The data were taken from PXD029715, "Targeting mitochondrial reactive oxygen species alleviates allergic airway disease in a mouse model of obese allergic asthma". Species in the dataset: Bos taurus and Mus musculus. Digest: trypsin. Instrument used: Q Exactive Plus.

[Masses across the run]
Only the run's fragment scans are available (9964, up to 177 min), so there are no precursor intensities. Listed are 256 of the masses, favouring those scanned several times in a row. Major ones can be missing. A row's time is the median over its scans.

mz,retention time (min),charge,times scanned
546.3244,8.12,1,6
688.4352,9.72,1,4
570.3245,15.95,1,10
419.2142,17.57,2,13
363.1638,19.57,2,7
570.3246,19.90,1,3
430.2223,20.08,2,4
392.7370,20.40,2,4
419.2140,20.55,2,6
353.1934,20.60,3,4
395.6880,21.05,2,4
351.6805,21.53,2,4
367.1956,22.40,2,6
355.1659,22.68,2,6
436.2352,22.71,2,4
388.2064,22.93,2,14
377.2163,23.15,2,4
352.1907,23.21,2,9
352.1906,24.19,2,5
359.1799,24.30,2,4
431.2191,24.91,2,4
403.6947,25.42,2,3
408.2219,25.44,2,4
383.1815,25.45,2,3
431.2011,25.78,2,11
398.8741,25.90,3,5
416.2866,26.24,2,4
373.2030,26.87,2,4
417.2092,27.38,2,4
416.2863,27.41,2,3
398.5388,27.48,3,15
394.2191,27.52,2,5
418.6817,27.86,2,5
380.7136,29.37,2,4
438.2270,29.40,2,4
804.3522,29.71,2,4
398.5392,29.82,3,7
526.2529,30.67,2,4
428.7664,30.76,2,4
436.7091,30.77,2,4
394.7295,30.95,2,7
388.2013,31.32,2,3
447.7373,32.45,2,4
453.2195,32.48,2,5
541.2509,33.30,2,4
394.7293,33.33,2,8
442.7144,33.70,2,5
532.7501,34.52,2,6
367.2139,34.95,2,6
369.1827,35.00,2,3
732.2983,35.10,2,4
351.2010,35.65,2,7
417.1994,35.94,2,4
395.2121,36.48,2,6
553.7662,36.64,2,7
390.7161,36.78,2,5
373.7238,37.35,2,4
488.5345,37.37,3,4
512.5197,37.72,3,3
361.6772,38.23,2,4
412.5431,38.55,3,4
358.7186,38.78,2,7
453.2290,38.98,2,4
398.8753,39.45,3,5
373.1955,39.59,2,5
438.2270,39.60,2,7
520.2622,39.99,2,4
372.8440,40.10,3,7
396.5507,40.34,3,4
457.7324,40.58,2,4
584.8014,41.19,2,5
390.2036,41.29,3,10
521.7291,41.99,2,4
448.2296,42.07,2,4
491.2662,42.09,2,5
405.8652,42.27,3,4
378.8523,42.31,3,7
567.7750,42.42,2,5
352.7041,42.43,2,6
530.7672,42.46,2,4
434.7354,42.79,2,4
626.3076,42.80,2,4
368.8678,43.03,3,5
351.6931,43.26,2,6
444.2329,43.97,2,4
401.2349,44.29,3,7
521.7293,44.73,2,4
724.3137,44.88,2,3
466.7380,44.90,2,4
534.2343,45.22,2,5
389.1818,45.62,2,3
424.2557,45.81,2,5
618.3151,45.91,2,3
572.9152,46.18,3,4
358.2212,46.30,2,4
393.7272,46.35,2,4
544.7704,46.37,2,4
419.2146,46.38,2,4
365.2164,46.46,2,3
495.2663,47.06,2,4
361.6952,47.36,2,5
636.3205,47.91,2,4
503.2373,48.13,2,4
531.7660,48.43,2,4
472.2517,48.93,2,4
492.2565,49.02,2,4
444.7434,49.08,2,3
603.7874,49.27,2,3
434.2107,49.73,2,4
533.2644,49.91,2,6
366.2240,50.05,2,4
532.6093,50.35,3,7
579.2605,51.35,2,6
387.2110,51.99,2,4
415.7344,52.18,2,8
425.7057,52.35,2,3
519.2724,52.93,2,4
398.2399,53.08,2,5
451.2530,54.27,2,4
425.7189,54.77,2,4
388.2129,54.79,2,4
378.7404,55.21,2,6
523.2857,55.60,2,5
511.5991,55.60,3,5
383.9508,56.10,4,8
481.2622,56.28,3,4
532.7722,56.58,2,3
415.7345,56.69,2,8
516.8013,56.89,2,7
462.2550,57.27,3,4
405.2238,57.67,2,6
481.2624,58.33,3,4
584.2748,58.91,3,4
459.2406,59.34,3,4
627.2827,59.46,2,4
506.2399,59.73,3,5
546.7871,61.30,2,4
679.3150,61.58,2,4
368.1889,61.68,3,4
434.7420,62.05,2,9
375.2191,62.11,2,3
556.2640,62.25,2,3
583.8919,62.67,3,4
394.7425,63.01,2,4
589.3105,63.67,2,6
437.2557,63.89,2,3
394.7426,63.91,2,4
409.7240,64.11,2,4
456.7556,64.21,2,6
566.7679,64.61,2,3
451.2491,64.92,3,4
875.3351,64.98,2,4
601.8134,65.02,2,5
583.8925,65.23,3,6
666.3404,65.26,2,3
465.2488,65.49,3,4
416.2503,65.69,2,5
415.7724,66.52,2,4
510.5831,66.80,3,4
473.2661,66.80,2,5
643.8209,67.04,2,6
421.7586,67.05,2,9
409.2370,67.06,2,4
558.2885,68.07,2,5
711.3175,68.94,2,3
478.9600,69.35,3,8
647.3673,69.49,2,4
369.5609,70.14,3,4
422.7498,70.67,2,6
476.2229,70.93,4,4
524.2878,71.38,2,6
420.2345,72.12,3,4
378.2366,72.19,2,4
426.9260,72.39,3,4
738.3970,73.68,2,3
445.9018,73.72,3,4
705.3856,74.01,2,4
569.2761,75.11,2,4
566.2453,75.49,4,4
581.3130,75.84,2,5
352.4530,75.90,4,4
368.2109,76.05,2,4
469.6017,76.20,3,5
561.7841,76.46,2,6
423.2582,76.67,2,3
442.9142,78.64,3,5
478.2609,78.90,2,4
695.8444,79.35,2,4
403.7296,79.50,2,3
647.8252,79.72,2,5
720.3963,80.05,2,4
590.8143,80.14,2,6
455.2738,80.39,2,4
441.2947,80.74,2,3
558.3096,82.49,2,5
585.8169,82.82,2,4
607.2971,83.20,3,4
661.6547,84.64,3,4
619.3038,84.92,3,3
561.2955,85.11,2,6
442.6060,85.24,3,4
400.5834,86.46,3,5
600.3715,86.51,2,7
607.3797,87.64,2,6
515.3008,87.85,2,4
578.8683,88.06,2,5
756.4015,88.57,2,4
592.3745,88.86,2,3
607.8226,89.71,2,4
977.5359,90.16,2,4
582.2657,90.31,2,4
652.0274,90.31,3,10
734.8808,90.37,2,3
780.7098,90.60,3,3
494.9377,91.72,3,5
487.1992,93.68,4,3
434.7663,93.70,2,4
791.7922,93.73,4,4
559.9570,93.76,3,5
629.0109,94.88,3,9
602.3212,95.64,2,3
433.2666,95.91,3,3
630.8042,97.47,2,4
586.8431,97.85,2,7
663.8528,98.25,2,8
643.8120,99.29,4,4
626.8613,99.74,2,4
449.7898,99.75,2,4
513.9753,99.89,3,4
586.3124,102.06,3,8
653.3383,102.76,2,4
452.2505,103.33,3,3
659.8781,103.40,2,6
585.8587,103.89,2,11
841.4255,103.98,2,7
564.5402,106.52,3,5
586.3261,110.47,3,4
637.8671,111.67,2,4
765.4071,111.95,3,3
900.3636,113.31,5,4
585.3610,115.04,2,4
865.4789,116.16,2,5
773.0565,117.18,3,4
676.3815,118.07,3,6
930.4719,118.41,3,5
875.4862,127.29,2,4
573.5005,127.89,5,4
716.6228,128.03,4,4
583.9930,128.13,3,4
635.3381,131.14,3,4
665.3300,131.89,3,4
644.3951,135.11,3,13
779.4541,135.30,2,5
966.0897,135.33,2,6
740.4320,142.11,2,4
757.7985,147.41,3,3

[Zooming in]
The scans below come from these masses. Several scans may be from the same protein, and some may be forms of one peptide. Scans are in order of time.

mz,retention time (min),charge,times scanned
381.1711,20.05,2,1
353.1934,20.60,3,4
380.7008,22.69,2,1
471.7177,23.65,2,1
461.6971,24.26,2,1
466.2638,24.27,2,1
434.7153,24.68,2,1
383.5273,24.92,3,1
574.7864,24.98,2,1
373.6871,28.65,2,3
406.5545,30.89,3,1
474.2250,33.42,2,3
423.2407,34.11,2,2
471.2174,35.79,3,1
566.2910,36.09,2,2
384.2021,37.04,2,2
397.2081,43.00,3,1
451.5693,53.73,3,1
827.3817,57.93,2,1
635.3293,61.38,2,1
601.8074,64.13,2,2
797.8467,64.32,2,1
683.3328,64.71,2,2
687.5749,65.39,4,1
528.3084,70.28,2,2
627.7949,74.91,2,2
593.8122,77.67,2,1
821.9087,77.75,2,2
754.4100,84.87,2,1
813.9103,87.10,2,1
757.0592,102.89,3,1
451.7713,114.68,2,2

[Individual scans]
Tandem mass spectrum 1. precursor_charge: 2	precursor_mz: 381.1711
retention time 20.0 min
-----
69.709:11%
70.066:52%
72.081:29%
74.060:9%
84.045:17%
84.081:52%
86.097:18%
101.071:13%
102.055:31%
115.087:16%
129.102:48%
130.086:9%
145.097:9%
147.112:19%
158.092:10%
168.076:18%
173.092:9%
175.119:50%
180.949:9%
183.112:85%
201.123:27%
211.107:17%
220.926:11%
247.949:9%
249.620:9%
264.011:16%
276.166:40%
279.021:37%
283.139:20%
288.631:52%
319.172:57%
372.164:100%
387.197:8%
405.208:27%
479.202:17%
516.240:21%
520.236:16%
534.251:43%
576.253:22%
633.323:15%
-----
Fragment matches: 175.119 = y1, 319.172 = y3, 479.202 = y4, 576.253 = y5, 288.631 = y5^2, 283.139 = b3, 168.076 = b2-H2O, 101.071 = a1, 158.092 = a2, 372.164 = p-H2O^2, 70.066 = imm. P, 84.045 = imm. Q-NH3
Best match: QGPC[Carbamidomethyl]GSR
Assignment confidence: 0.95
From: Agrin (Agrn, A2ASQ1)

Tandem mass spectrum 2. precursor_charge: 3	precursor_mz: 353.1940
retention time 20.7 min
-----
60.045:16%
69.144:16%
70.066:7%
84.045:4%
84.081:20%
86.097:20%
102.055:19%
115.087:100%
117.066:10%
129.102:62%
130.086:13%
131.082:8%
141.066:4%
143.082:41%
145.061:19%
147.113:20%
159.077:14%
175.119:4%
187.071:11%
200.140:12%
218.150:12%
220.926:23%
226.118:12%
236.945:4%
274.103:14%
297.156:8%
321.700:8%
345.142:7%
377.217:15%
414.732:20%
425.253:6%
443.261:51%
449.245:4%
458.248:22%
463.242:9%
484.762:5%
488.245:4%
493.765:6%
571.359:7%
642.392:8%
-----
Fragment matches: 147.113 = y1, 218.150 = y2, 443.261 = y4, 571.359 = y5, 642.392 = y6, 321.700 = y6^2, 414.732 = y8^2, 458.248 = y9^2, 493.765 = y10^2, 143.082 = b2, 129.102 = y1-H2O, 130.086 = y1-NH3, 200.140 = y2-H2O, 425.253 = y4-H2O, 377.217 = y7-H2O^2, 449.245 = y9-H2O^2, 484.762 = y10-H2O^2, 115.087 = a2, 117.066 = int. SG-CO, 131.082 = int. AS-CO, 141.066 = int. AS-H2O, 145.061 = int. SG, 159.077 = int. AS, 187.071 = int. GE, 226.118 = int. PQ, 274.103 = int. SGE, 297.156 = int. PQA, 345.142 = int. ASGE, 60.045 = imm. S, 70.066 = imm. P, 84.045 = imm. E-H2O, 84.081 = imm. K-NH3, 102.055 = imm. E
Best match: AASGEAKPQAK
Assignment confidence: 0.99
From: Histone H1.2 (H1-2, P15864)

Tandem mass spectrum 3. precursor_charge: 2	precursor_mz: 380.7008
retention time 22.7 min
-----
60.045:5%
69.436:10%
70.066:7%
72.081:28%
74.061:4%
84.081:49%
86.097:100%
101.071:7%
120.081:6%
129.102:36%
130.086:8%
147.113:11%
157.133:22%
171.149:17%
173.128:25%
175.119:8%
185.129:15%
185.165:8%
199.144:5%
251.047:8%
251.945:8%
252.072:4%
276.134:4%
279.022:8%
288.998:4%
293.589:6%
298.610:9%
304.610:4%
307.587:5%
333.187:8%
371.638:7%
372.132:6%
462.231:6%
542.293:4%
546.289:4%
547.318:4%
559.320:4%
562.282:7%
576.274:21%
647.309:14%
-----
Fragment matches: 175.119 = y1, 333.187 = y3, 462.231 = y4, 576.274 = y5, 647.309 = y6, 185.129 = b2, 157.133 = a2, 60.045 = imm. S, 86.097 = imm. L/I
Best match: IANEASR
Assignment confidence: 0.98
From: Histone H2B type 2-E (H2bc21, Q64524)

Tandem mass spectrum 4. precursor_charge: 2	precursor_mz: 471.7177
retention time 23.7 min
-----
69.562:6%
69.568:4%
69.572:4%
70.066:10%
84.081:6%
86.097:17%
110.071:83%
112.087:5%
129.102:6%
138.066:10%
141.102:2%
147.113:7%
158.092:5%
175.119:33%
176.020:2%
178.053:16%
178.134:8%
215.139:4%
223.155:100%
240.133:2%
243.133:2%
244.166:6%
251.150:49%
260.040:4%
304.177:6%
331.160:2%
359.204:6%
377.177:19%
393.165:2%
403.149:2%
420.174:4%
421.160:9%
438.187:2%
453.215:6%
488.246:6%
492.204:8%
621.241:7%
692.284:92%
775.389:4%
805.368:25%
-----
Fragment matches: 175.119 = y1, 377.177 = y3, 492.204 = y4, 621.241 = y5, 692.284 = y6, 805.368 = y7, 251.150 = b2, 158.092 = y1-NH3, 304.177 = b3-H2O, 223.155 = a2, 86.097 = imm. L/I, 110.071 = imm. H, 112.087 = imm. R-NH3
Best match: HIAEDSDR
Assignment confidence: 0.99
From: Tropomyosin beta chain (Tpm2, P58774)

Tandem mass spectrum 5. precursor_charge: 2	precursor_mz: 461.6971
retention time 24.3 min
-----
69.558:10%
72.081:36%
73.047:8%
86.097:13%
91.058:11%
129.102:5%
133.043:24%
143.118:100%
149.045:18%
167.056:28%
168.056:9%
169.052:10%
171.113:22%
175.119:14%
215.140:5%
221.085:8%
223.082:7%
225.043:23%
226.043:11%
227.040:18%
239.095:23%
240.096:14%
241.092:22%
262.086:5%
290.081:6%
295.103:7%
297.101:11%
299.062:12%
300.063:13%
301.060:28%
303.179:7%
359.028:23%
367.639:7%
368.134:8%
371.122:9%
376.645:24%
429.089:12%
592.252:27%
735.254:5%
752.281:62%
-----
Fragment matches: 175.119 = y1, 303.179 = y2, 592.252 = y4, 752.281 = y5, 376.645 = y5^2, 171.113 = b2, 735.254 = y5-NH3, 367.639 = y5-H2O^2, 368.134 = y5-NH3^2, 143.118 = a2, 262.086 = int. C[Carbamidomethyl]E-CO, 290.081 = int. C[Carbamidomethyl]E, 72.081 = imm. V, 133.043 = imm. C(cam)
Best match: AVC[Carbamidomethyl]EC[Carbamidomethyl]QR
Assignment confidence: 0.85
Runners-up: something unlisted [0.15]
From: Agrin (Agrn, A2ASQ1)

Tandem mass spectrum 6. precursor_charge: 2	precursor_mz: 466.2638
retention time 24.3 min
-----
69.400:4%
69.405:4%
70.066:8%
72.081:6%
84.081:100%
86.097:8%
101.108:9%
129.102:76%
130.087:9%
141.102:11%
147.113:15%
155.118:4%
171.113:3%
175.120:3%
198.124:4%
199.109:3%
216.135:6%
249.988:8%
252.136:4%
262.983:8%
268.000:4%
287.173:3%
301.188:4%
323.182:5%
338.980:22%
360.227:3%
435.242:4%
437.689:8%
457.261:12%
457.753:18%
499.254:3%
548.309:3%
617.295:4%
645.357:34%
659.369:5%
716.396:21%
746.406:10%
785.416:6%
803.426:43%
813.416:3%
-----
Fragment matches: 147.113 = y1, 360.227 = y4, 548.309 = y6, 645.357 = y7, 323.182 = y7^2, 716.396 = y8, 803.426 = y9, 216.135 = b2, 287.173 = b3, 785.416 = b9, 129.102 = y1-H2O, 130.087 = y1-NH3, 198.124 = b2-H2O, 199.109 = b2-NH3, 101.108 = a1, 457.261 = p-H2O^2, 457.753 = p-NH3^2, 499.254 = int. PSTGGV, 70.066 = imm. P, 72.081 = imm. V, 84.081 = imm. K-NH3
Best match: KSAPSTGGVK
Assignment confidence: 0.99
From: Histone H3.3 (H3-3a, P84244) (or a close relative)

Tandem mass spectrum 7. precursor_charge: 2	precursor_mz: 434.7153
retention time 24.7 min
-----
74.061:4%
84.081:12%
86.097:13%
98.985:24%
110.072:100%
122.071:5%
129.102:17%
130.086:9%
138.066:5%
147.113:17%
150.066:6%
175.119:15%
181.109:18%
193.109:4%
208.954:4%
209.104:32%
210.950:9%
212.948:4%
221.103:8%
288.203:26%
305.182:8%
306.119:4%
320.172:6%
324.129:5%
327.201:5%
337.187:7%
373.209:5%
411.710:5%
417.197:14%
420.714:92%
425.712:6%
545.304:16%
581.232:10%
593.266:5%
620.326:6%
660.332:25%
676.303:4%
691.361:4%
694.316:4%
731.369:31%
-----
Fragment matches: 175.119 = y1, 288.203 = y2, 545.304 = y4, 660.332 = y5, 731.369 = y6, 209.104 = b2, 324.129 = b3, 581.232 = b5, 694.316 = b6, 306.119 = b3-H2O, 676.303 = b6-H2O, 181.109 = a2, 425.712 = p-H2O^2, 86.097 = imm. L/I, 110.072 = imm. H
Best match: HADQEIR
Assignment confidence: 0.99
From: Major vault protein (Mvp, Q9EQK5)

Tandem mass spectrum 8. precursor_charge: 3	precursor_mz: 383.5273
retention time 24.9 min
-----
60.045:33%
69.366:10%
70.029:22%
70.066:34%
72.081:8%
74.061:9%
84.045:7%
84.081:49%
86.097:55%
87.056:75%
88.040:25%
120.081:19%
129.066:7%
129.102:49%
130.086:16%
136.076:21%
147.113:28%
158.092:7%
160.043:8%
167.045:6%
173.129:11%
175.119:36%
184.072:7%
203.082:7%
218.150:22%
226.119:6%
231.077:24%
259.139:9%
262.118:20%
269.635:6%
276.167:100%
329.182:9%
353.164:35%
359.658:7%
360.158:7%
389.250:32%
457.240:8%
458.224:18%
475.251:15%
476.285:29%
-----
Fragment matches: 175.119 = y1, 276.167 = y2, 389.250 = y3, 476.285 = y4, 158.092 = y1-NH3, 259.139 = y2-NH3, 87.056 = a1, 60.045 = imm. S, 74.061 = imm. T, 84.081 = imm. K-NH3, 86.097 = imm. L/I, 88.040 = imm. D
Best match: NNKDSNSLTR
Assignment confidence: 0.90
From: Fibrinogen alpha chain (Fga, E9PV24)

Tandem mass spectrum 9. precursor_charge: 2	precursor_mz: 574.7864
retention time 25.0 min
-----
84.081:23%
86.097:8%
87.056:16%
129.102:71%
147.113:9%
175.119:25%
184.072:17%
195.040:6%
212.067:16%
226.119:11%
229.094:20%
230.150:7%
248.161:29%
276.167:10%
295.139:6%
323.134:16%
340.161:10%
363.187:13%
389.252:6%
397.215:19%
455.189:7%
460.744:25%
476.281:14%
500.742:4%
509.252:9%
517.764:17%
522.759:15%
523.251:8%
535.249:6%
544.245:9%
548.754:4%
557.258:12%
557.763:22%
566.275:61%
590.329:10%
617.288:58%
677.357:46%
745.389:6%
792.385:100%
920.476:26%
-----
Same neutral mass as scan 8, in a different charge state and at about the same time. The peaks in common include that scan's y1, y2, y3 and y4.
Fragment matches: 175.119 = y1, 276.167 = y2, 389.252 = y3, 476.281 = y4, 590.329 = y5, 677.357 = y6, 792.385 = y7, 920.476 = y8, 460.744 = y8^2, 517.764 = y9^2, 229.094 = b2, 509.252 = y9-NH3^2, 212.067 = b2-NH3, 340.161 = b3-NH3, 455.189 = b4-NH3, 87.056 = a1, 566.275 = p-NH3^2, 84.081 = imm. K-NH3, 86.097 = imm. L/I
Best match: NNKDSNSLTR
Assignment confidence: 0.99
From: Fibrinogen alpha chain (Fga, E9PV24)

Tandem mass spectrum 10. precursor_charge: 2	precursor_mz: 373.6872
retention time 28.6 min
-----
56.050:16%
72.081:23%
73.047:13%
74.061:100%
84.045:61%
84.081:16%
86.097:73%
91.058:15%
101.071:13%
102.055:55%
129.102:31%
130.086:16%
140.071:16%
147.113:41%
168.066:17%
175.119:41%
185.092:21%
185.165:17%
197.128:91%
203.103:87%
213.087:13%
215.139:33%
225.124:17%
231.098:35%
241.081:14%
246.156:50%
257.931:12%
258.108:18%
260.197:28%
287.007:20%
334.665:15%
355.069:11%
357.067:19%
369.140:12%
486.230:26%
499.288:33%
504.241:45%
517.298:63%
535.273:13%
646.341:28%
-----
Fragment matches: no ion series assigned
Best match: no reliable match

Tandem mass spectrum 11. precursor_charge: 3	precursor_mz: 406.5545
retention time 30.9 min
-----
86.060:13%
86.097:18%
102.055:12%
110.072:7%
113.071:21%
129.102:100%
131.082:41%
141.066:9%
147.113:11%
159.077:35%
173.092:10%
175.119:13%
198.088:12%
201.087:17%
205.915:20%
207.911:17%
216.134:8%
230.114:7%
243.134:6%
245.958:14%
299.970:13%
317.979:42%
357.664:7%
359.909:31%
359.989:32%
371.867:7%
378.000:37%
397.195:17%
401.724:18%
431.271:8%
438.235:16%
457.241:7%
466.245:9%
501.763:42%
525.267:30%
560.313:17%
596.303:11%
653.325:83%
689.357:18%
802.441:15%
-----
Fragment matches: 175.119 = y1, 431.271 = y3, 560.313 = y4, 689.357 = y5, 802.441 = y6, 401.724 = y6^2, 466.245 = y7^2, 501.763 = y8^2, 216.134 = b2, 457.241 = y7-H2O^2, 86.097 = imm. L/I, 102.055 = imm. E
Best match: SKAELEEQKR
Assignment confidence: 0.99
From: Cingulin (Cgn, P59242)

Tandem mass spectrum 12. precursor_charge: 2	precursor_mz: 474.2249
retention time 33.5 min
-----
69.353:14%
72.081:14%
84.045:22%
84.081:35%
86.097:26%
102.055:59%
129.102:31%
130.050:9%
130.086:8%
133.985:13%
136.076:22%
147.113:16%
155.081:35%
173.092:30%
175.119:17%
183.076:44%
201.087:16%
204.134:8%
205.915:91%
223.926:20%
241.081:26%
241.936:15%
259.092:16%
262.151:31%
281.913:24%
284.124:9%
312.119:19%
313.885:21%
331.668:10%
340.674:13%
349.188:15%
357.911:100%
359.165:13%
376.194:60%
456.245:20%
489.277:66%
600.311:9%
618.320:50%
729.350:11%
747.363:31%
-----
Fragment matches: 175.119 = y1, 262.151 = y2, 376.194 = y3, 489.277 = y4, 618.320 = y5, 747.363 = y6, 201.087 = b2, 359.165 = y3-NH3, 600.311 = y5-H2O, 729.350 = y6-H2O, 183.076 = b2-H2O, 312.119 = b3-H2O, 102.055 = a1, 173.092 = a2, 241.081 = int. EE-H2O, 259.092 = int. EE, 84.045 = imm. E-H2O, 86.097 = imm. L/I
Best match: EAEELNSR
Assignment confidence: 0.99
From: Laminin subunit alpha-5 (Lama5, Q61001)

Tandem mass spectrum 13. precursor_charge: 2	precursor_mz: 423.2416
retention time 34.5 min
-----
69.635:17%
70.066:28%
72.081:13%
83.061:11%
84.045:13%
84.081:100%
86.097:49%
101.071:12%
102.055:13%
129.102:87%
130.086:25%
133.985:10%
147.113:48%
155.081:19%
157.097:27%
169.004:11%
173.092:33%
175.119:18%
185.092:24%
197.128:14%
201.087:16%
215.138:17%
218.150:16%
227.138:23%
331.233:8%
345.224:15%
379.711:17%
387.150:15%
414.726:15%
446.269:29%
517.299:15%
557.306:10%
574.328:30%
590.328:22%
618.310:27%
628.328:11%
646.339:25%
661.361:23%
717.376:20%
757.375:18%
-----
Fragment matches: 147.113 = y1, 218.150 = y2, 331.233 = y3, 618.310 = y6, 717.376 = y7, 628.328 = b6, 129.102 = y1-H2O, 130.086 = y1-NH3, 414.726 = p-NH3^2, 387.150 = int. VGDD, 72.081 = imm. V, 84.081 = imm. K-NH3, 86.097 = imm. L/I
Best match: KVGDDIAK
Assignment confidence: 0.95
From: Large ribosomal subunit protein uL11 (Rpl12, P35979)

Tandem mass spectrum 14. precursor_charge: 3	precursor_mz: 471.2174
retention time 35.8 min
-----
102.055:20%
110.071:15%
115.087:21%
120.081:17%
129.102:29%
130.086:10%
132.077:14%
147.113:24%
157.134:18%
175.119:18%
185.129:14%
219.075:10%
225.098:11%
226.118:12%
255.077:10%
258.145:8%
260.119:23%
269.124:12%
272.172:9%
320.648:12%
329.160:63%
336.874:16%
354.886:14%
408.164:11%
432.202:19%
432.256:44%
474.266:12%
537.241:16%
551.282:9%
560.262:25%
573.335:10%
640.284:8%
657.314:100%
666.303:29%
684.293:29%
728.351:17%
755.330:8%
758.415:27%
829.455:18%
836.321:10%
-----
Fragment matches: 175.119 = y1, 272.172 = y2, 432.202 = y3, 560.262 = y4, 657.314 = y5, 329.160 = y5^2, 728.351 = y6, 225.098 = b2, 684.293 = b6, 755.330 = b7, 640.284 = y5-NH3, 320.648 = y5-NH3^2, 537.241 = b5-H2O, 269.124 = b5-H2O^2, 226.118 = int. PQ, 102.055 = imm. E, 110.071 = imm. H
Best match: HSQTTEAPQC[Carbamidomethyl]PR
Assignment confidence: 0.99
From: a variant or close relative of Collagen alpha-1(IV) chain (Col4a1, P02463)

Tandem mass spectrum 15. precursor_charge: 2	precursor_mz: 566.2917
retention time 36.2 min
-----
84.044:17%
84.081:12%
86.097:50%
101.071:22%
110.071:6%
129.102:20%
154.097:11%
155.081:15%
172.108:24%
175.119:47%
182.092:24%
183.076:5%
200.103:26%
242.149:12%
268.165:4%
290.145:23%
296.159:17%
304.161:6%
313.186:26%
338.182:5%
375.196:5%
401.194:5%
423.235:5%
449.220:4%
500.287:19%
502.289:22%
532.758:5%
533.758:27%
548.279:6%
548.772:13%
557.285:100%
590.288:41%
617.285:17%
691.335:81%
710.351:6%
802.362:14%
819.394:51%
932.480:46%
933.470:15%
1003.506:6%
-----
Fragment matches: 175.119 = y1, 304.161 = y2, 375.196 = y3, 590.288 = y5, 691.335 = y6, 819.394 = y7, 932.480 = y8, 1003.506 = y9, 200.103 = b2, 313.186 = b3, 802.362 = y7-NH3, 401.194 = y7-H2O^2, 182.092 = b2-H2O, 183.076 = b2-NH3, 296.159 = b3-NH3, 423.235 = b4-H2O, 101.071 = a1, 172.108 = a2, 557.285 = p-H2O^2, 242.149 = int. LQ, 84.044 = imm. E-H2O, 86.097 = imm. L/I
Best match: QALQTSQAER
Assignment confidence: 0.99
From: Cingulin (Cgn, P59242)

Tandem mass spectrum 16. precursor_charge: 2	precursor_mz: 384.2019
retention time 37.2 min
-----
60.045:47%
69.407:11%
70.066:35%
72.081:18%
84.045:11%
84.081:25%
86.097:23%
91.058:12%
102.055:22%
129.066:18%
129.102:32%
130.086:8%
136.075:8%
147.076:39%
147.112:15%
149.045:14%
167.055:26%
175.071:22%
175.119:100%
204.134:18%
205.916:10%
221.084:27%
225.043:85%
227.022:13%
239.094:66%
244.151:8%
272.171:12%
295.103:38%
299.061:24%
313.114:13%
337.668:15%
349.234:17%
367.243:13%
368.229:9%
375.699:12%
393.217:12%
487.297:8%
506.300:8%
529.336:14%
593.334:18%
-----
Fragment matches: 147.112 = y1, 393.217 = y3, 506.300 = y4, 593.334 = y5, 175.071 = b2, 129.102 = y1-H2O, 130.086 = y1-NH3, 529.336 = y5-CH4SO, 60.045 = a1, 147.076 = a2, 72.081 = imm. V, 84.081 = imm. K-NH3, 86.097 = imm. L/I
Best match: SSSLM[Oxidation]VK
Assignment confidence: 0.98
From: Basal cell adhesion molecule (Bcam, Q9R069)

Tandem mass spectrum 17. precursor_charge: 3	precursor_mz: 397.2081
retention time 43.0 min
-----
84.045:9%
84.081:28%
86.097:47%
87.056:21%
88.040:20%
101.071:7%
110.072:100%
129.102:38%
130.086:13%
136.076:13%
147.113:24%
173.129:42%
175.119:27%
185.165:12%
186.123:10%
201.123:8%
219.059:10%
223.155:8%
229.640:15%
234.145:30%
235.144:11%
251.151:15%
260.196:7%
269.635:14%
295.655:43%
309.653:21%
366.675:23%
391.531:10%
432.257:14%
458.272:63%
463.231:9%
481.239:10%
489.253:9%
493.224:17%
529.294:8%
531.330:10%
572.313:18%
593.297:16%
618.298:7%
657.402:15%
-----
Fragment matches: 175.119 = y1, 458.272 = y4, 229.640 = y4^2, 572.313 = y5, 251.151 = b2, 481.239 = b4, 618.298 = b5, 309.653 = b5^2, 366.675 = b6^2, 463.231 = b4-H2O, 223.155 = a2, 391.531 = p-NH3^3, 84.045 = imm. E-H2O, 86.097 = imm. L/I, 87.056 = imm. N, 110.072 = imm. H
Best match: HLETHNPVSR
Assignment confidence: 0.99
From: Laminin subunit alpha-5 (Lama5, Q61001)

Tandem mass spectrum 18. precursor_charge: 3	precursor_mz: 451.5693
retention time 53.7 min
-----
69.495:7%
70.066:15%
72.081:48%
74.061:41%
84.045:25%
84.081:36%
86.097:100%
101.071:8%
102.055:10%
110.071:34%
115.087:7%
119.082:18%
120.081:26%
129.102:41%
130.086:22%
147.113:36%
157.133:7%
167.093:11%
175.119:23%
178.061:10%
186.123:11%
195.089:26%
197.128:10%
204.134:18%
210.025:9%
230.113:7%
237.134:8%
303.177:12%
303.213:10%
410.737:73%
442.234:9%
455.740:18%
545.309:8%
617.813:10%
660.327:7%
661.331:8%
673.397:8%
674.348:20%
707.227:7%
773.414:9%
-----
Fragment matches: 175.119 = y1, 303.177 = y2, 545.309 = y4, 674.348 = y5, 773.414 = y6, 455.740 = y7^2, 230.113 = b2, 617.813 = y10-NH3^2, 74.061 = a1, 237.134 = int. VH, 72.081 = imm. V, 84.045 = imm. E-H2O, 86.097 = imm. L/I, 101.071 = imm. Q, 102.055 = imm. E, 110.071 = imm. H
Best match: TQNVHVEIEQR
Assignment confidence: 0.99
From: Myosin phosphatase Rho-interacting protein (Mprip, P97434)

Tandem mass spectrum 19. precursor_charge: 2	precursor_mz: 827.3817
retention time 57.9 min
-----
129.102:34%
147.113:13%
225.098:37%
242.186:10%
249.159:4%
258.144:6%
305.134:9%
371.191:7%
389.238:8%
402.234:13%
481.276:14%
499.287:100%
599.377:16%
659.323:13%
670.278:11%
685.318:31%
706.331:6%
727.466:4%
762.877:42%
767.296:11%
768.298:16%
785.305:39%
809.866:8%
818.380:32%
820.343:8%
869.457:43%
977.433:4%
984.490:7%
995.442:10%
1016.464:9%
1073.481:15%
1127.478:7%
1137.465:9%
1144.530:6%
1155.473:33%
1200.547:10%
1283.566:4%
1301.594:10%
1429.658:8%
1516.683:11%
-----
Fragment matches: 147.113 = y1, 402.234 = y4, 499.287 = y5, 659.323 = y6, 869.457 = y8, 984.490 = y9, 1200.547 = y11, 1301.594 = y12, 1429.658 = y13, 1516.683 = y14, 225.098 = b2, 670.278 = b6, 785.305 = b7, 995.442 = b9, 1155.473 = b10, 129.102 = y1-H2O, 481.276 = y5-H2O, 706.331 = y13-H2O^2, 767.296 = b7-H2O, 977.433 = b9-H2O, 1137.465 = b10-H2O, 1127.478 = a10, 818.380 = p-H2O^2
Best match: HSQTTDDPLC[Carbamidomethyl]PPGTK
Assignment confidence: 0.99
From: Collagen alpha-1(IV) chain (Col4a1, P02463)

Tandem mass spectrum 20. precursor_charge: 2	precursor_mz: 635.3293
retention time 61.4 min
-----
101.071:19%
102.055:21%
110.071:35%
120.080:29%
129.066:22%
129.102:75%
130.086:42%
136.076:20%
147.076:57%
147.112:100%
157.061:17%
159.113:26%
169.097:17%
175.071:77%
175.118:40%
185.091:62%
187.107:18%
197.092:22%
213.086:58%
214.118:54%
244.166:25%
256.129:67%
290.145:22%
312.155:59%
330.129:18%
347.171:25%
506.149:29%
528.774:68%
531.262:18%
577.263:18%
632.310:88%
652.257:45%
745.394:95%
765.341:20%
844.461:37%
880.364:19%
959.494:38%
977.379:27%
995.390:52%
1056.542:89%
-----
Fragment matches: 175.118 = y1, 531.262 = y4, 632.310 = y5, 745.394 = y6, 844.461 = y7, 959.494 = y8, 1056.542 = y9, 528.774 = y9^2, 214.118 = b2, 197.092 = b2-NH3, 312.155 = int. PDV, 101.071 = imm. Q
Best match: VNPDVLTNNQR
Assignment confidence: 0.99
From: Sciellin (Scel, Q9EQG3)

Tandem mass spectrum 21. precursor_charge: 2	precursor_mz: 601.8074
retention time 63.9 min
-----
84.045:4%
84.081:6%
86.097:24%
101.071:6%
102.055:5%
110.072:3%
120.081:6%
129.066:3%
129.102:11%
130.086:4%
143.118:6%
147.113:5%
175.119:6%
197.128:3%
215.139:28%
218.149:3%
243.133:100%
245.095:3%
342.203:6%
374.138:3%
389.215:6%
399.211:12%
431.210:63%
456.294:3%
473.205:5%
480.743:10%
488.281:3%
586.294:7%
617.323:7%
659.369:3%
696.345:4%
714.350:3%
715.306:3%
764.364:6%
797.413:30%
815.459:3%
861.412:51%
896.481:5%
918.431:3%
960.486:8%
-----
Fragment matches: 147.113 = y1, 389.215 = y3, 488.281 = y4, 617.323 = y5, 764.364 = y6, 861.412 = y7, 431.210 = y7^2, 960.486 = y8, 480.743 = y8^2, 243.133 = b2, 342.203 = b3, 586.294 = b5, 129.102 = y1-H2O, 130.086 = y1-NH3, 797.413 = y7-CH4SO, 399.211 = y7-CH4SO^2, 896.481 = y8-CH4SO, 215.139 = a2, 197.128 = int. VP, 245.095 = int. PM[Oxidation], 374.138 = int. PM[Oxidation]E, 473.205 = int. EVPM[Oxidation], 715.306 = int. PM[Oxidation]EVNQ, 84.045 = imm. E-H2O, 84.081 = imm. K-NH3, 86.097 = imm. L/I, 101.071 = imm. Q, 102.055 = imm. E
Best match: LEVPM[Oxidation]EVNQK
Assignment confidence: 0.99
From: Basal cell adhesion molecule (Bcam, Q9R069)

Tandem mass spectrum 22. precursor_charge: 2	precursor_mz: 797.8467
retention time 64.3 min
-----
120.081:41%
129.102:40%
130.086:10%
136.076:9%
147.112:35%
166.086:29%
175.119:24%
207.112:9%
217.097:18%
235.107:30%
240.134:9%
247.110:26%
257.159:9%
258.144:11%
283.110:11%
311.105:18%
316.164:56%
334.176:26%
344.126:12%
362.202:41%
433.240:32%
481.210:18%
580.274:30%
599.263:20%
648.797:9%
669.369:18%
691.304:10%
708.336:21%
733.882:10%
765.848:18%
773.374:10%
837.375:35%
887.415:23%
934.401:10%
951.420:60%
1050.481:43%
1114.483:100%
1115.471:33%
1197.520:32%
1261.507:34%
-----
Fragment matches: 147.112 = y1, 362.202 = y3, 433.240 = y4, 580.274 = y5, 708.336 = y6, 837.375 = y7, 951.420 = y8, 1114.483 = y9, 1261.507 = y10, 235.107 = b2, 334.176 = b3, 481.210 = b4, 129.102 = y1-H2O, 130.086 = y1-NH3, 257.159 = y2-H2O, 258.144 = y2-NH3, 691.304 = y6-NH3, 773.374 = y7-CH4SO, 887.415 = y8-CH4SO, 1050.481 = y9-CH4SO, 1197.520 = y10-CH4SO, 217.097 = b2-H2O, 316.164 = b3-H2O, 207.112 = a2, 765.848 = p-CH4SO^2, 247.110 = int. VM[Oxidation], 283.110 = int. M[Oxidation]Y-CO, 311.105 = int. M[Oxidation]Y, 120.081 = imm. F, 136.076 = imm. Y
Best match: FSVM[Oxidation]YNEQM[Oxidation]ASQK
Assignment confidence: 0.99
From: UbiE1 (Tmt1a, Q1XG79)

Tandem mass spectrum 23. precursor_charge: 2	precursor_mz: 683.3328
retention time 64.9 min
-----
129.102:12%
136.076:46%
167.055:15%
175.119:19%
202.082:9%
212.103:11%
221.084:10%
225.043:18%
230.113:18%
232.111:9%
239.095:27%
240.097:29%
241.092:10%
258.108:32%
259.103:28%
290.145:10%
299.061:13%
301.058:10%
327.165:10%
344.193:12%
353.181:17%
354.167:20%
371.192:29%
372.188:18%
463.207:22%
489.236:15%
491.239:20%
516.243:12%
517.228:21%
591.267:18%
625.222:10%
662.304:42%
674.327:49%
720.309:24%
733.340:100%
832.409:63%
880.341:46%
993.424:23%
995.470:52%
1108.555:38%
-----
Fragment matches: 175.119 = y1, 463.207 = y4, 591.267 = y5, 662.304 = y6, 733.340 = y7, 832.409 = y8, 995.470 = y9, 1108.555 = y10, 258.108 = b2, 371.192 = b3, 240.097 = b2-H2O, 353.181 = b3-H2O, 354.167 = b3-NH3, 516.243 = b4-H2O, 517.228 = b4-NH3, 230.113 = a2, 674.327 = p-H2O^2, 136.076 = imm. Y
Best match: QELYVAAQGAC[Carbamidomethyl]R
Assignment confidence: 0.99
From: Agrin (Agrn, A2ASQ1)

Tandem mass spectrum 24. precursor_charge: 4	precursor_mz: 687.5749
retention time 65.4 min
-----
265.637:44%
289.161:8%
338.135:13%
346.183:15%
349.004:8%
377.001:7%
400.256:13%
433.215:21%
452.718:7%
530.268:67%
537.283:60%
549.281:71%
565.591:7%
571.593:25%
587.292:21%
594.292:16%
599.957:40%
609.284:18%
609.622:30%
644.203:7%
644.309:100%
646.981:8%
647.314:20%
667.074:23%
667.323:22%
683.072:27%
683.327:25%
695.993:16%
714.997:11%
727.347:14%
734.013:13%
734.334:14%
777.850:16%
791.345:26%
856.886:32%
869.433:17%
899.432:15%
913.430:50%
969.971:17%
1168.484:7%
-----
Fragment matches: 289.161 = y3, 346.183 = y4, 433.215 = y5, 530.268 = y6, 265.637 = y6^2, 587.292 = y7, 644.309 = y8, 791.345 = y9, 452.718 = y10^2, 727.347 = y9-CH4SO, 338.135 = b3-H2O, 777.850 = b14-H2O^2, 856.886 = b16-H2O^2, 913.430 = b17-H2O^2, 969.971 = b18-H2O^2, 683.072 = p-H2O^4, 683.327 = p-H2O^4 iso1
Best match: EPELSHSGSERPEHTGLLM[Oxidation]GGPSGGGR
Assignment confidence: 0.90
From: Basal cell adhesion molecule (Bcam, Q9R069)

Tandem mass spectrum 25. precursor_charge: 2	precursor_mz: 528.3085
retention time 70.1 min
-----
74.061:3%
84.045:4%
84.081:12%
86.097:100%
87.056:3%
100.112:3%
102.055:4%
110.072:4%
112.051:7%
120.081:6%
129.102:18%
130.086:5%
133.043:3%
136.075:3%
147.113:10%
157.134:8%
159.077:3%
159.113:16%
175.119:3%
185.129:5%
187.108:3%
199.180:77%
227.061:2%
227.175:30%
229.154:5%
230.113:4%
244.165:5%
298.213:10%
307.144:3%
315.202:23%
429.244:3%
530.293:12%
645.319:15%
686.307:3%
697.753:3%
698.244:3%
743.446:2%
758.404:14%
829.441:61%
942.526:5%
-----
Fragment matches: 147.113 = y1, 758.404 = y6, 829.441 = y7, 942.526 = y8, 227.175 = b2, 298.213 = b3, 129.102 = y1-H2O, 130.086 = y1-NH3, 199.180 = a2, 157.134 = int. LA-CO, 185.129 = int. LA, 84.045 = imm. E-H2O, 84.081 = imm. K-NH3, 86.097 = imm. L/I, 102.055 = imm. E
Best match: LLAQPEKEK
Assignment confidence: 0.95
From: Ankyrin repeat- and BTB/POZ domain-containing protein 3 (Abtb3, Q6GQW0)

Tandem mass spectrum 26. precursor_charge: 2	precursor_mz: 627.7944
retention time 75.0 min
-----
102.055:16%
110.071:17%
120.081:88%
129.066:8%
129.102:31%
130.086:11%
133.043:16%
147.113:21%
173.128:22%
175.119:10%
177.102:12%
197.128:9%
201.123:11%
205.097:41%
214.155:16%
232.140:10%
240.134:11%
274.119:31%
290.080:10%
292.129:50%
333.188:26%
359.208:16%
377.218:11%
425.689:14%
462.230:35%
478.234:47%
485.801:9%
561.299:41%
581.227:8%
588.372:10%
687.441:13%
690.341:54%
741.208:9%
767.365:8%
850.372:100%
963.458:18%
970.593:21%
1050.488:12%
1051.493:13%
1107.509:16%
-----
Fragment matches: 175.119 = y1, 232.140 = y2, 333.188 = y3, 462.230 = y4, 561.299 = y5, 690.341 = y6, 850.372 = y7, 425.689 = y7^2, 963.458 = y8, 1050.488 = y9, 1107.509 = y10, 205.097 = b2, 292.129 = b3, 274.119 = b3-H2O, 177.102 = a2, 173.128 = int. SL-CO, 201.123 = int. SL, 290.080 = int. C[Carbamidomethyl]E, 102.055 = imm. E, 120.081 = imm. F, 133.043 = imm. C(cam), 1051.493 = y9 iso1
Best match: FGSLC[Carbamidomethyl]EVETGR
Assignment confidence: 0.99
From: Agrin (Agrn, A2ASQ1)

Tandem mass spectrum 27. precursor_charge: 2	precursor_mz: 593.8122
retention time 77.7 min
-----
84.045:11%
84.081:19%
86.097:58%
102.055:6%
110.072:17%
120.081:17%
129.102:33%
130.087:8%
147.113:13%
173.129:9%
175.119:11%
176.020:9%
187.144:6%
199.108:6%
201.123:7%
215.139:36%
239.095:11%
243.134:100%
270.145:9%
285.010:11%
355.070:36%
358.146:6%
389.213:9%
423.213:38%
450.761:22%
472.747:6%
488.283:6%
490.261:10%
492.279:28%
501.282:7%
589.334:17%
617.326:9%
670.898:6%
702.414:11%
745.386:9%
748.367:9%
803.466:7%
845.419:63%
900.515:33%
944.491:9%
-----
Compared with scan 21, this peptide measures about 15.99 Da lighter. The peaks in common include scan 21's b2, y1, y3, y4 and y5. Shifted by that mass, divided by the ion's charge: that scan's y6 to 748.367, y7 to 845.419, y7^2 to 423.213, y8 to 944.491, y8^2 to 472.747.
Fragment matches: 147.113 = y1, 389.213 = y3, 488.283 = y4, 617.326 = y5, 748.367 = y6, 845.419 = y7, 423.213 = y7^2, 944.491 = y8, 472.747 = y8^2, 243.134 = b2, 129.102 = y1-H2O, 130.087 = y1-NH3, 215.139 = a2, 358.146 = int. PME, 84.045 = imm. E-H2O, 84.081 = imm. K-NH3, 86.097 = imm. L/I, 102.055 = imm. E
Best match: LEVPMEVNQK
Assignment confidence: 0.99
From: Basal cell adhesion molecule (Bcam, Q9R069)

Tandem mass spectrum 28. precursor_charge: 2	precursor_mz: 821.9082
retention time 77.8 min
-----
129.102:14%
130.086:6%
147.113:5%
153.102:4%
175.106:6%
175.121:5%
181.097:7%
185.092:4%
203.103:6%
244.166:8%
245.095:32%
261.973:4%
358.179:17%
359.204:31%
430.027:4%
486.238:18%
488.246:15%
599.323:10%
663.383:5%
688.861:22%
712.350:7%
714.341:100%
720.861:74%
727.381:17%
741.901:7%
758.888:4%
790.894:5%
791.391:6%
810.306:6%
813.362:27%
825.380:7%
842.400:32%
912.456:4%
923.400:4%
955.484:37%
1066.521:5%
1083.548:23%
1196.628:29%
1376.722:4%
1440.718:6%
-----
Fragment matches: 175.121 = y1, 359.204 = y3, 488.246 = y4, 714.341 = y6, 842.400 = y7, 955.484 = y8, 1083.548 = y9, 1196.628 = y10, 1440.718 = y12, 720.861 = y12^2, 203.103 = b2, 825.380 = y7-NH3, 1066.521 = y9-NH3, 1376.722 = y12-CH4SO, 688.861 = y12-CH4SO^2, 712.350 = y12-NH3^2, 185.092 = b2-H2O, 912.456 = b8-NH3, 175.106 = a2, 245.095 = int. PM[Oxidation], 358.179 = int. PM[Oxidation]L, 486.238 = int. PM[Oxidation]LQ, 599.323 = int. PM[Oxidation]LQL, 727.381 = int. PM[Oxidation]LQLQ
Best match: TTPM[Oxidation]LQLQPEEPSR
Assignment confidence: 0.99
From: Laminin subunit alpha-5 (Lama5, Q61001)

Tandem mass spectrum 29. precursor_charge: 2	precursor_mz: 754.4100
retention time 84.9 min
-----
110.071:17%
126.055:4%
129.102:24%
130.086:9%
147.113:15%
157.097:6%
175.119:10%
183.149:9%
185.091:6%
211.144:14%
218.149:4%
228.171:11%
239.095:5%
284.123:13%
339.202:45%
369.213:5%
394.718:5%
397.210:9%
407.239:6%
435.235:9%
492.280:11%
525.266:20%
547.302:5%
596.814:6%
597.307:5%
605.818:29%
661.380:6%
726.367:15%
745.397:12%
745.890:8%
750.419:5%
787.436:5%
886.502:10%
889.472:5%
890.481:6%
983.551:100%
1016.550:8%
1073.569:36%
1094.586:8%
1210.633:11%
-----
Fragment matches: 147.113 = y1, 661.380 = y7, 886.502 = y9, 983.551 = y10, 492.280 = y10^2, 284.123 = b3, 397.210 = b4, 525.266 = b5, 129.102 = y1-H2O, 130.086 = y1-NH3, 435.235 = y9-NH3^2, 1094.586 = y11-NH3, 547.302 = y11-H2O^2, 369.213 = a4, 745.397 = p-H2O^2, 745.890 = p-NH3^2, 183.149 = int. PL-CO, 211.144 = int. PL, 339.202 = int. PLQ
Best match: ADPLQPPQALTAASK
Assignment confidence: 0.90
From: Laminin subunit alpha-5 (Lama5, Q61001)

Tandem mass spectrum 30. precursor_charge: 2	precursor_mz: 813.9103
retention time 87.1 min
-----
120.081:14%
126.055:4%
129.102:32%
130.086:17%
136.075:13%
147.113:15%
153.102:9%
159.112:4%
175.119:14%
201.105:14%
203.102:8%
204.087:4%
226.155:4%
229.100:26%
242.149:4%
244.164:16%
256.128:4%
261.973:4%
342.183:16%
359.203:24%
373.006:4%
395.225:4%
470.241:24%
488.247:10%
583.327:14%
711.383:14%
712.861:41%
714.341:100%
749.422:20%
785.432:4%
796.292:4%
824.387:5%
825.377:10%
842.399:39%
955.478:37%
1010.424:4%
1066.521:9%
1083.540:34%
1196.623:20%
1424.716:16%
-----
Compared with scan 28, the neutral mass is about 16.00 Da lighter. The peaks in common include that scan's y1, y3, y4, y6, y7, y8, y9 and y10. Moved by the same mass, divided by the ion's charge: scan 28's y12 to 1424.716, y12^2 to 712.861.
Fragment matches: 175.119 = y1, 359.203 = y3, 488.247 = y4, 714.341 = y6, 842.399 = y7, 955.478 = y8, 1083.540 = y9, 1196.623 = y10, 1424.716 = y12, 712.861 = y12^2, 203.102 = b2, 824.387 = y7-H2O, 825.377 = y7-NH3, 1066.521 = y9-NH3, 201.105 = int. PM-CO, 229.100 = int. PM, 242.149 = int. LQ, 342.183 = int. PML, 470.241 = int. PMLQ, 583.327 = int. PMLQL, 711.383 = int. PMLQLQ
Best match: TTPMLQLQPEEPSR
Assignment confidence: 0.99
From: Laminin subunit alpha-5 (Lama5, Q61001)

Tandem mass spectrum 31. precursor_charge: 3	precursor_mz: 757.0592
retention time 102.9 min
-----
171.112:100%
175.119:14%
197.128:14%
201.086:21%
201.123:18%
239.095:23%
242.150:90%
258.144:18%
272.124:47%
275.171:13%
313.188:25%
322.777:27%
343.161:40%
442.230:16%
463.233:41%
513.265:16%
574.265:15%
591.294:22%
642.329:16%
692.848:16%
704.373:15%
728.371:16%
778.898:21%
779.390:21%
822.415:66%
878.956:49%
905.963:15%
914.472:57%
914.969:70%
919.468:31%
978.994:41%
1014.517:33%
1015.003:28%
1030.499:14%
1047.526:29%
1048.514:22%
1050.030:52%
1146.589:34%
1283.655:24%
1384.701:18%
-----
Fragment matches: 275.171 = y2, 463.233 = y4, 591.294 = y5, 704.373 = y6, 919.468 = y8, 1047.526 = y9, 1146.589 = y10, 1283.655 = y11, 642.329 = y11^2, 1384.701 = y12, 692.848 = y12^2, 728.371 = y13^2, 778.898 = y14^2, 822.415 = y15^2, 878.956 = y16^2, 914.472 = y17^2, 978.994 = y18^2, 1014.517 = y19^2, 1050.030 = y20^2, 171.112 = b2, 242.150 = b3, 313.188 = b4, 442.230 = b5, 513.265 = b6, 258.144 = y2-NH3, 574.265 = y5-NH3, 1030.499 = y9-NH3, 905.963 = y17-NH3^2, 201.086 = int. AE, 201.123 = int. LS, 272.124 = int. AAE, 343.161 = int. AAEA, 914.969 = y17^2 iso1
Best match: AVAAEALSTATHVQSQLQGMQK
Assignment confidence: 0.99
From: Laminin subunit alpha-5 (Lama5, Q61001)

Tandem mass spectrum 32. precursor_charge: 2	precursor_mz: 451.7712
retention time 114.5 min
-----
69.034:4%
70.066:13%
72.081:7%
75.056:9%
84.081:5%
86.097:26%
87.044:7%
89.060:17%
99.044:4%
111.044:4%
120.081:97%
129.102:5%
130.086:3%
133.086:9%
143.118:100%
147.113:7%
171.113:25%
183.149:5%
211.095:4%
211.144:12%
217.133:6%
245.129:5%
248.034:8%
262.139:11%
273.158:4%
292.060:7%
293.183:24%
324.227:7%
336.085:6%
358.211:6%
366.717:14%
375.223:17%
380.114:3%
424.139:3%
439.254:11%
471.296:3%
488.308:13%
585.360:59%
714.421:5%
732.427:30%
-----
Fragment matches: 147.113 = y1, 488.308 = y4, 585.360 = y5, 293.183 = y5^2, 732.427 = y6, 366.717 = y6^2, 171.113 = b2, 129.102 = y1-H2O, 130.086 = y1-NH3, 714.421 = y6-H2O, 143.118 = a2, 217.133 = int. FP-CO, 245.129 = int. FP, 439.254 = int. PDIL, 70.066 = imm. P, 84.081 = imm. K-NH3, 86.097 = imm. L/I, 120.081 = imm. F
Best match: LGFPDILK
Assignment confidence: 0.90
From: Protein TOPAZ1 (Topaz1, E5FYH1)

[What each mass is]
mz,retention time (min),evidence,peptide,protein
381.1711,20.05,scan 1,QGPC[Carbamidomethyl]GSR,Agrn
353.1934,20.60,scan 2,AASGEAKPQAK,H1-2
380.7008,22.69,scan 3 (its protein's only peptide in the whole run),IANEASR,H2bc21 (rests on one peptide)
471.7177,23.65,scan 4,HIAEDSDR,Tpm2
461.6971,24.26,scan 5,AVC[Carbamidomethyl]EC[Carbamidomethyl]QR,Agrn
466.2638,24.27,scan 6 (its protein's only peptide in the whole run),KSAPSTGGVK,H3-3a (or a close relative) (rests on one peptide)
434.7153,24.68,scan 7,HADQEIR,Mvp
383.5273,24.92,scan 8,NNKDSNSLTR,Fga
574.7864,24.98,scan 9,NNKDSNSLTR,Fga
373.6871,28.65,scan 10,unknown,-
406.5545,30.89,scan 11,SKAELEEQKR,Cgn
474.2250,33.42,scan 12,EAEELNSR,Lama5
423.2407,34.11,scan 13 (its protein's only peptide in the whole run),KVGDDIAK,Rpl12 (rests on one peptide)
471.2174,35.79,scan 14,HSQTTEAPQC[Carbamidomethyl]PR,a variant or close relative of Col4a1
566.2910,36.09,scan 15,QALQTSQAER,Cgn
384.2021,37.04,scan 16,SSSLM[Oxidation]VK,Bcam
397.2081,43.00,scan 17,HLETHNPVSR,Lama5
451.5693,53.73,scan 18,TQNVHVEIEQR,Mprip
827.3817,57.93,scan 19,HSQTTDDPLC[Carbamidomethyl]PPGTK,Col4a1
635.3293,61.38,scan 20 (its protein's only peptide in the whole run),VNPDVLTNNQR,Scel (rests on one peptide)
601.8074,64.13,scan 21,LEVPM[Oxidation]EVNQK,Bcam
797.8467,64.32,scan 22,FSVM[Oxidation]YNEQM[Oxidation]ASQK,Tmt1a
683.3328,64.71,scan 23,QELYVAAQGAC[Carbamidomethyl]R,Agrn
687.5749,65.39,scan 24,EPELSHSGSERPEHTGLLM[Oxidation]GGPSGGGR,Bcam
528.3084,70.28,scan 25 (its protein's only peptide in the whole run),LLAQPEKEK,Abtb3 (rests on one peptide)
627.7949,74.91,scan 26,FGSLC[Carbamidomethyl]EVETGR,Agrn
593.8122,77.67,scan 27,LEVPMEVNQK,Bcam
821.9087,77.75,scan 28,TTPM[Oxidation]LQLQPEEPSR,Lama5
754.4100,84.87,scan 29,ADPLQPPQALTAASK,Lama5
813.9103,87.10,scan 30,TTPMLQLQPEEPSR,Lama5
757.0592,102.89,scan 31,AVAAEALSTATHVQSQLQGMQK,Lama5
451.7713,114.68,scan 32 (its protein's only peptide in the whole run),LGFPDILK,Topaz1 (rests on one peptide)

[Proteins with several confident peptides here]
- Scans 1, 5, 23 and 26: 4 peptides of Agrin (Agrn, A2ASQ1). These scans cover residues 134-140, 381-387, 437-447 and 635-646 of its 1950 residues.
- Scans 11 and 15: 2 peptides of Cingulin (Cgn, P59242). These scans cover residues 824-833 and 908-917 of its 1191 residues.
- Scans 12, 17, 28, 29, 30 and 31: 5 peptides of Laminin subunit alpha-5 (Lama5, Q61001). These scans cover residues 1772-1781, 2399-2406, 2636-2657, 3015-3029 and 3234-3247 of its 3718 residues.
- Scans 14 and 19: 2 peptides of Collagen alpha-1(IV) chain (Col4a1, P02463) or of its close relatives.
- Scans 16, 21, 24 and 27: 3 peptides of Basal cell adhesion molecule (Bcam, Q9R069). These scans cover residues 185-194, 498-504 and 586-612 of its 622 residues.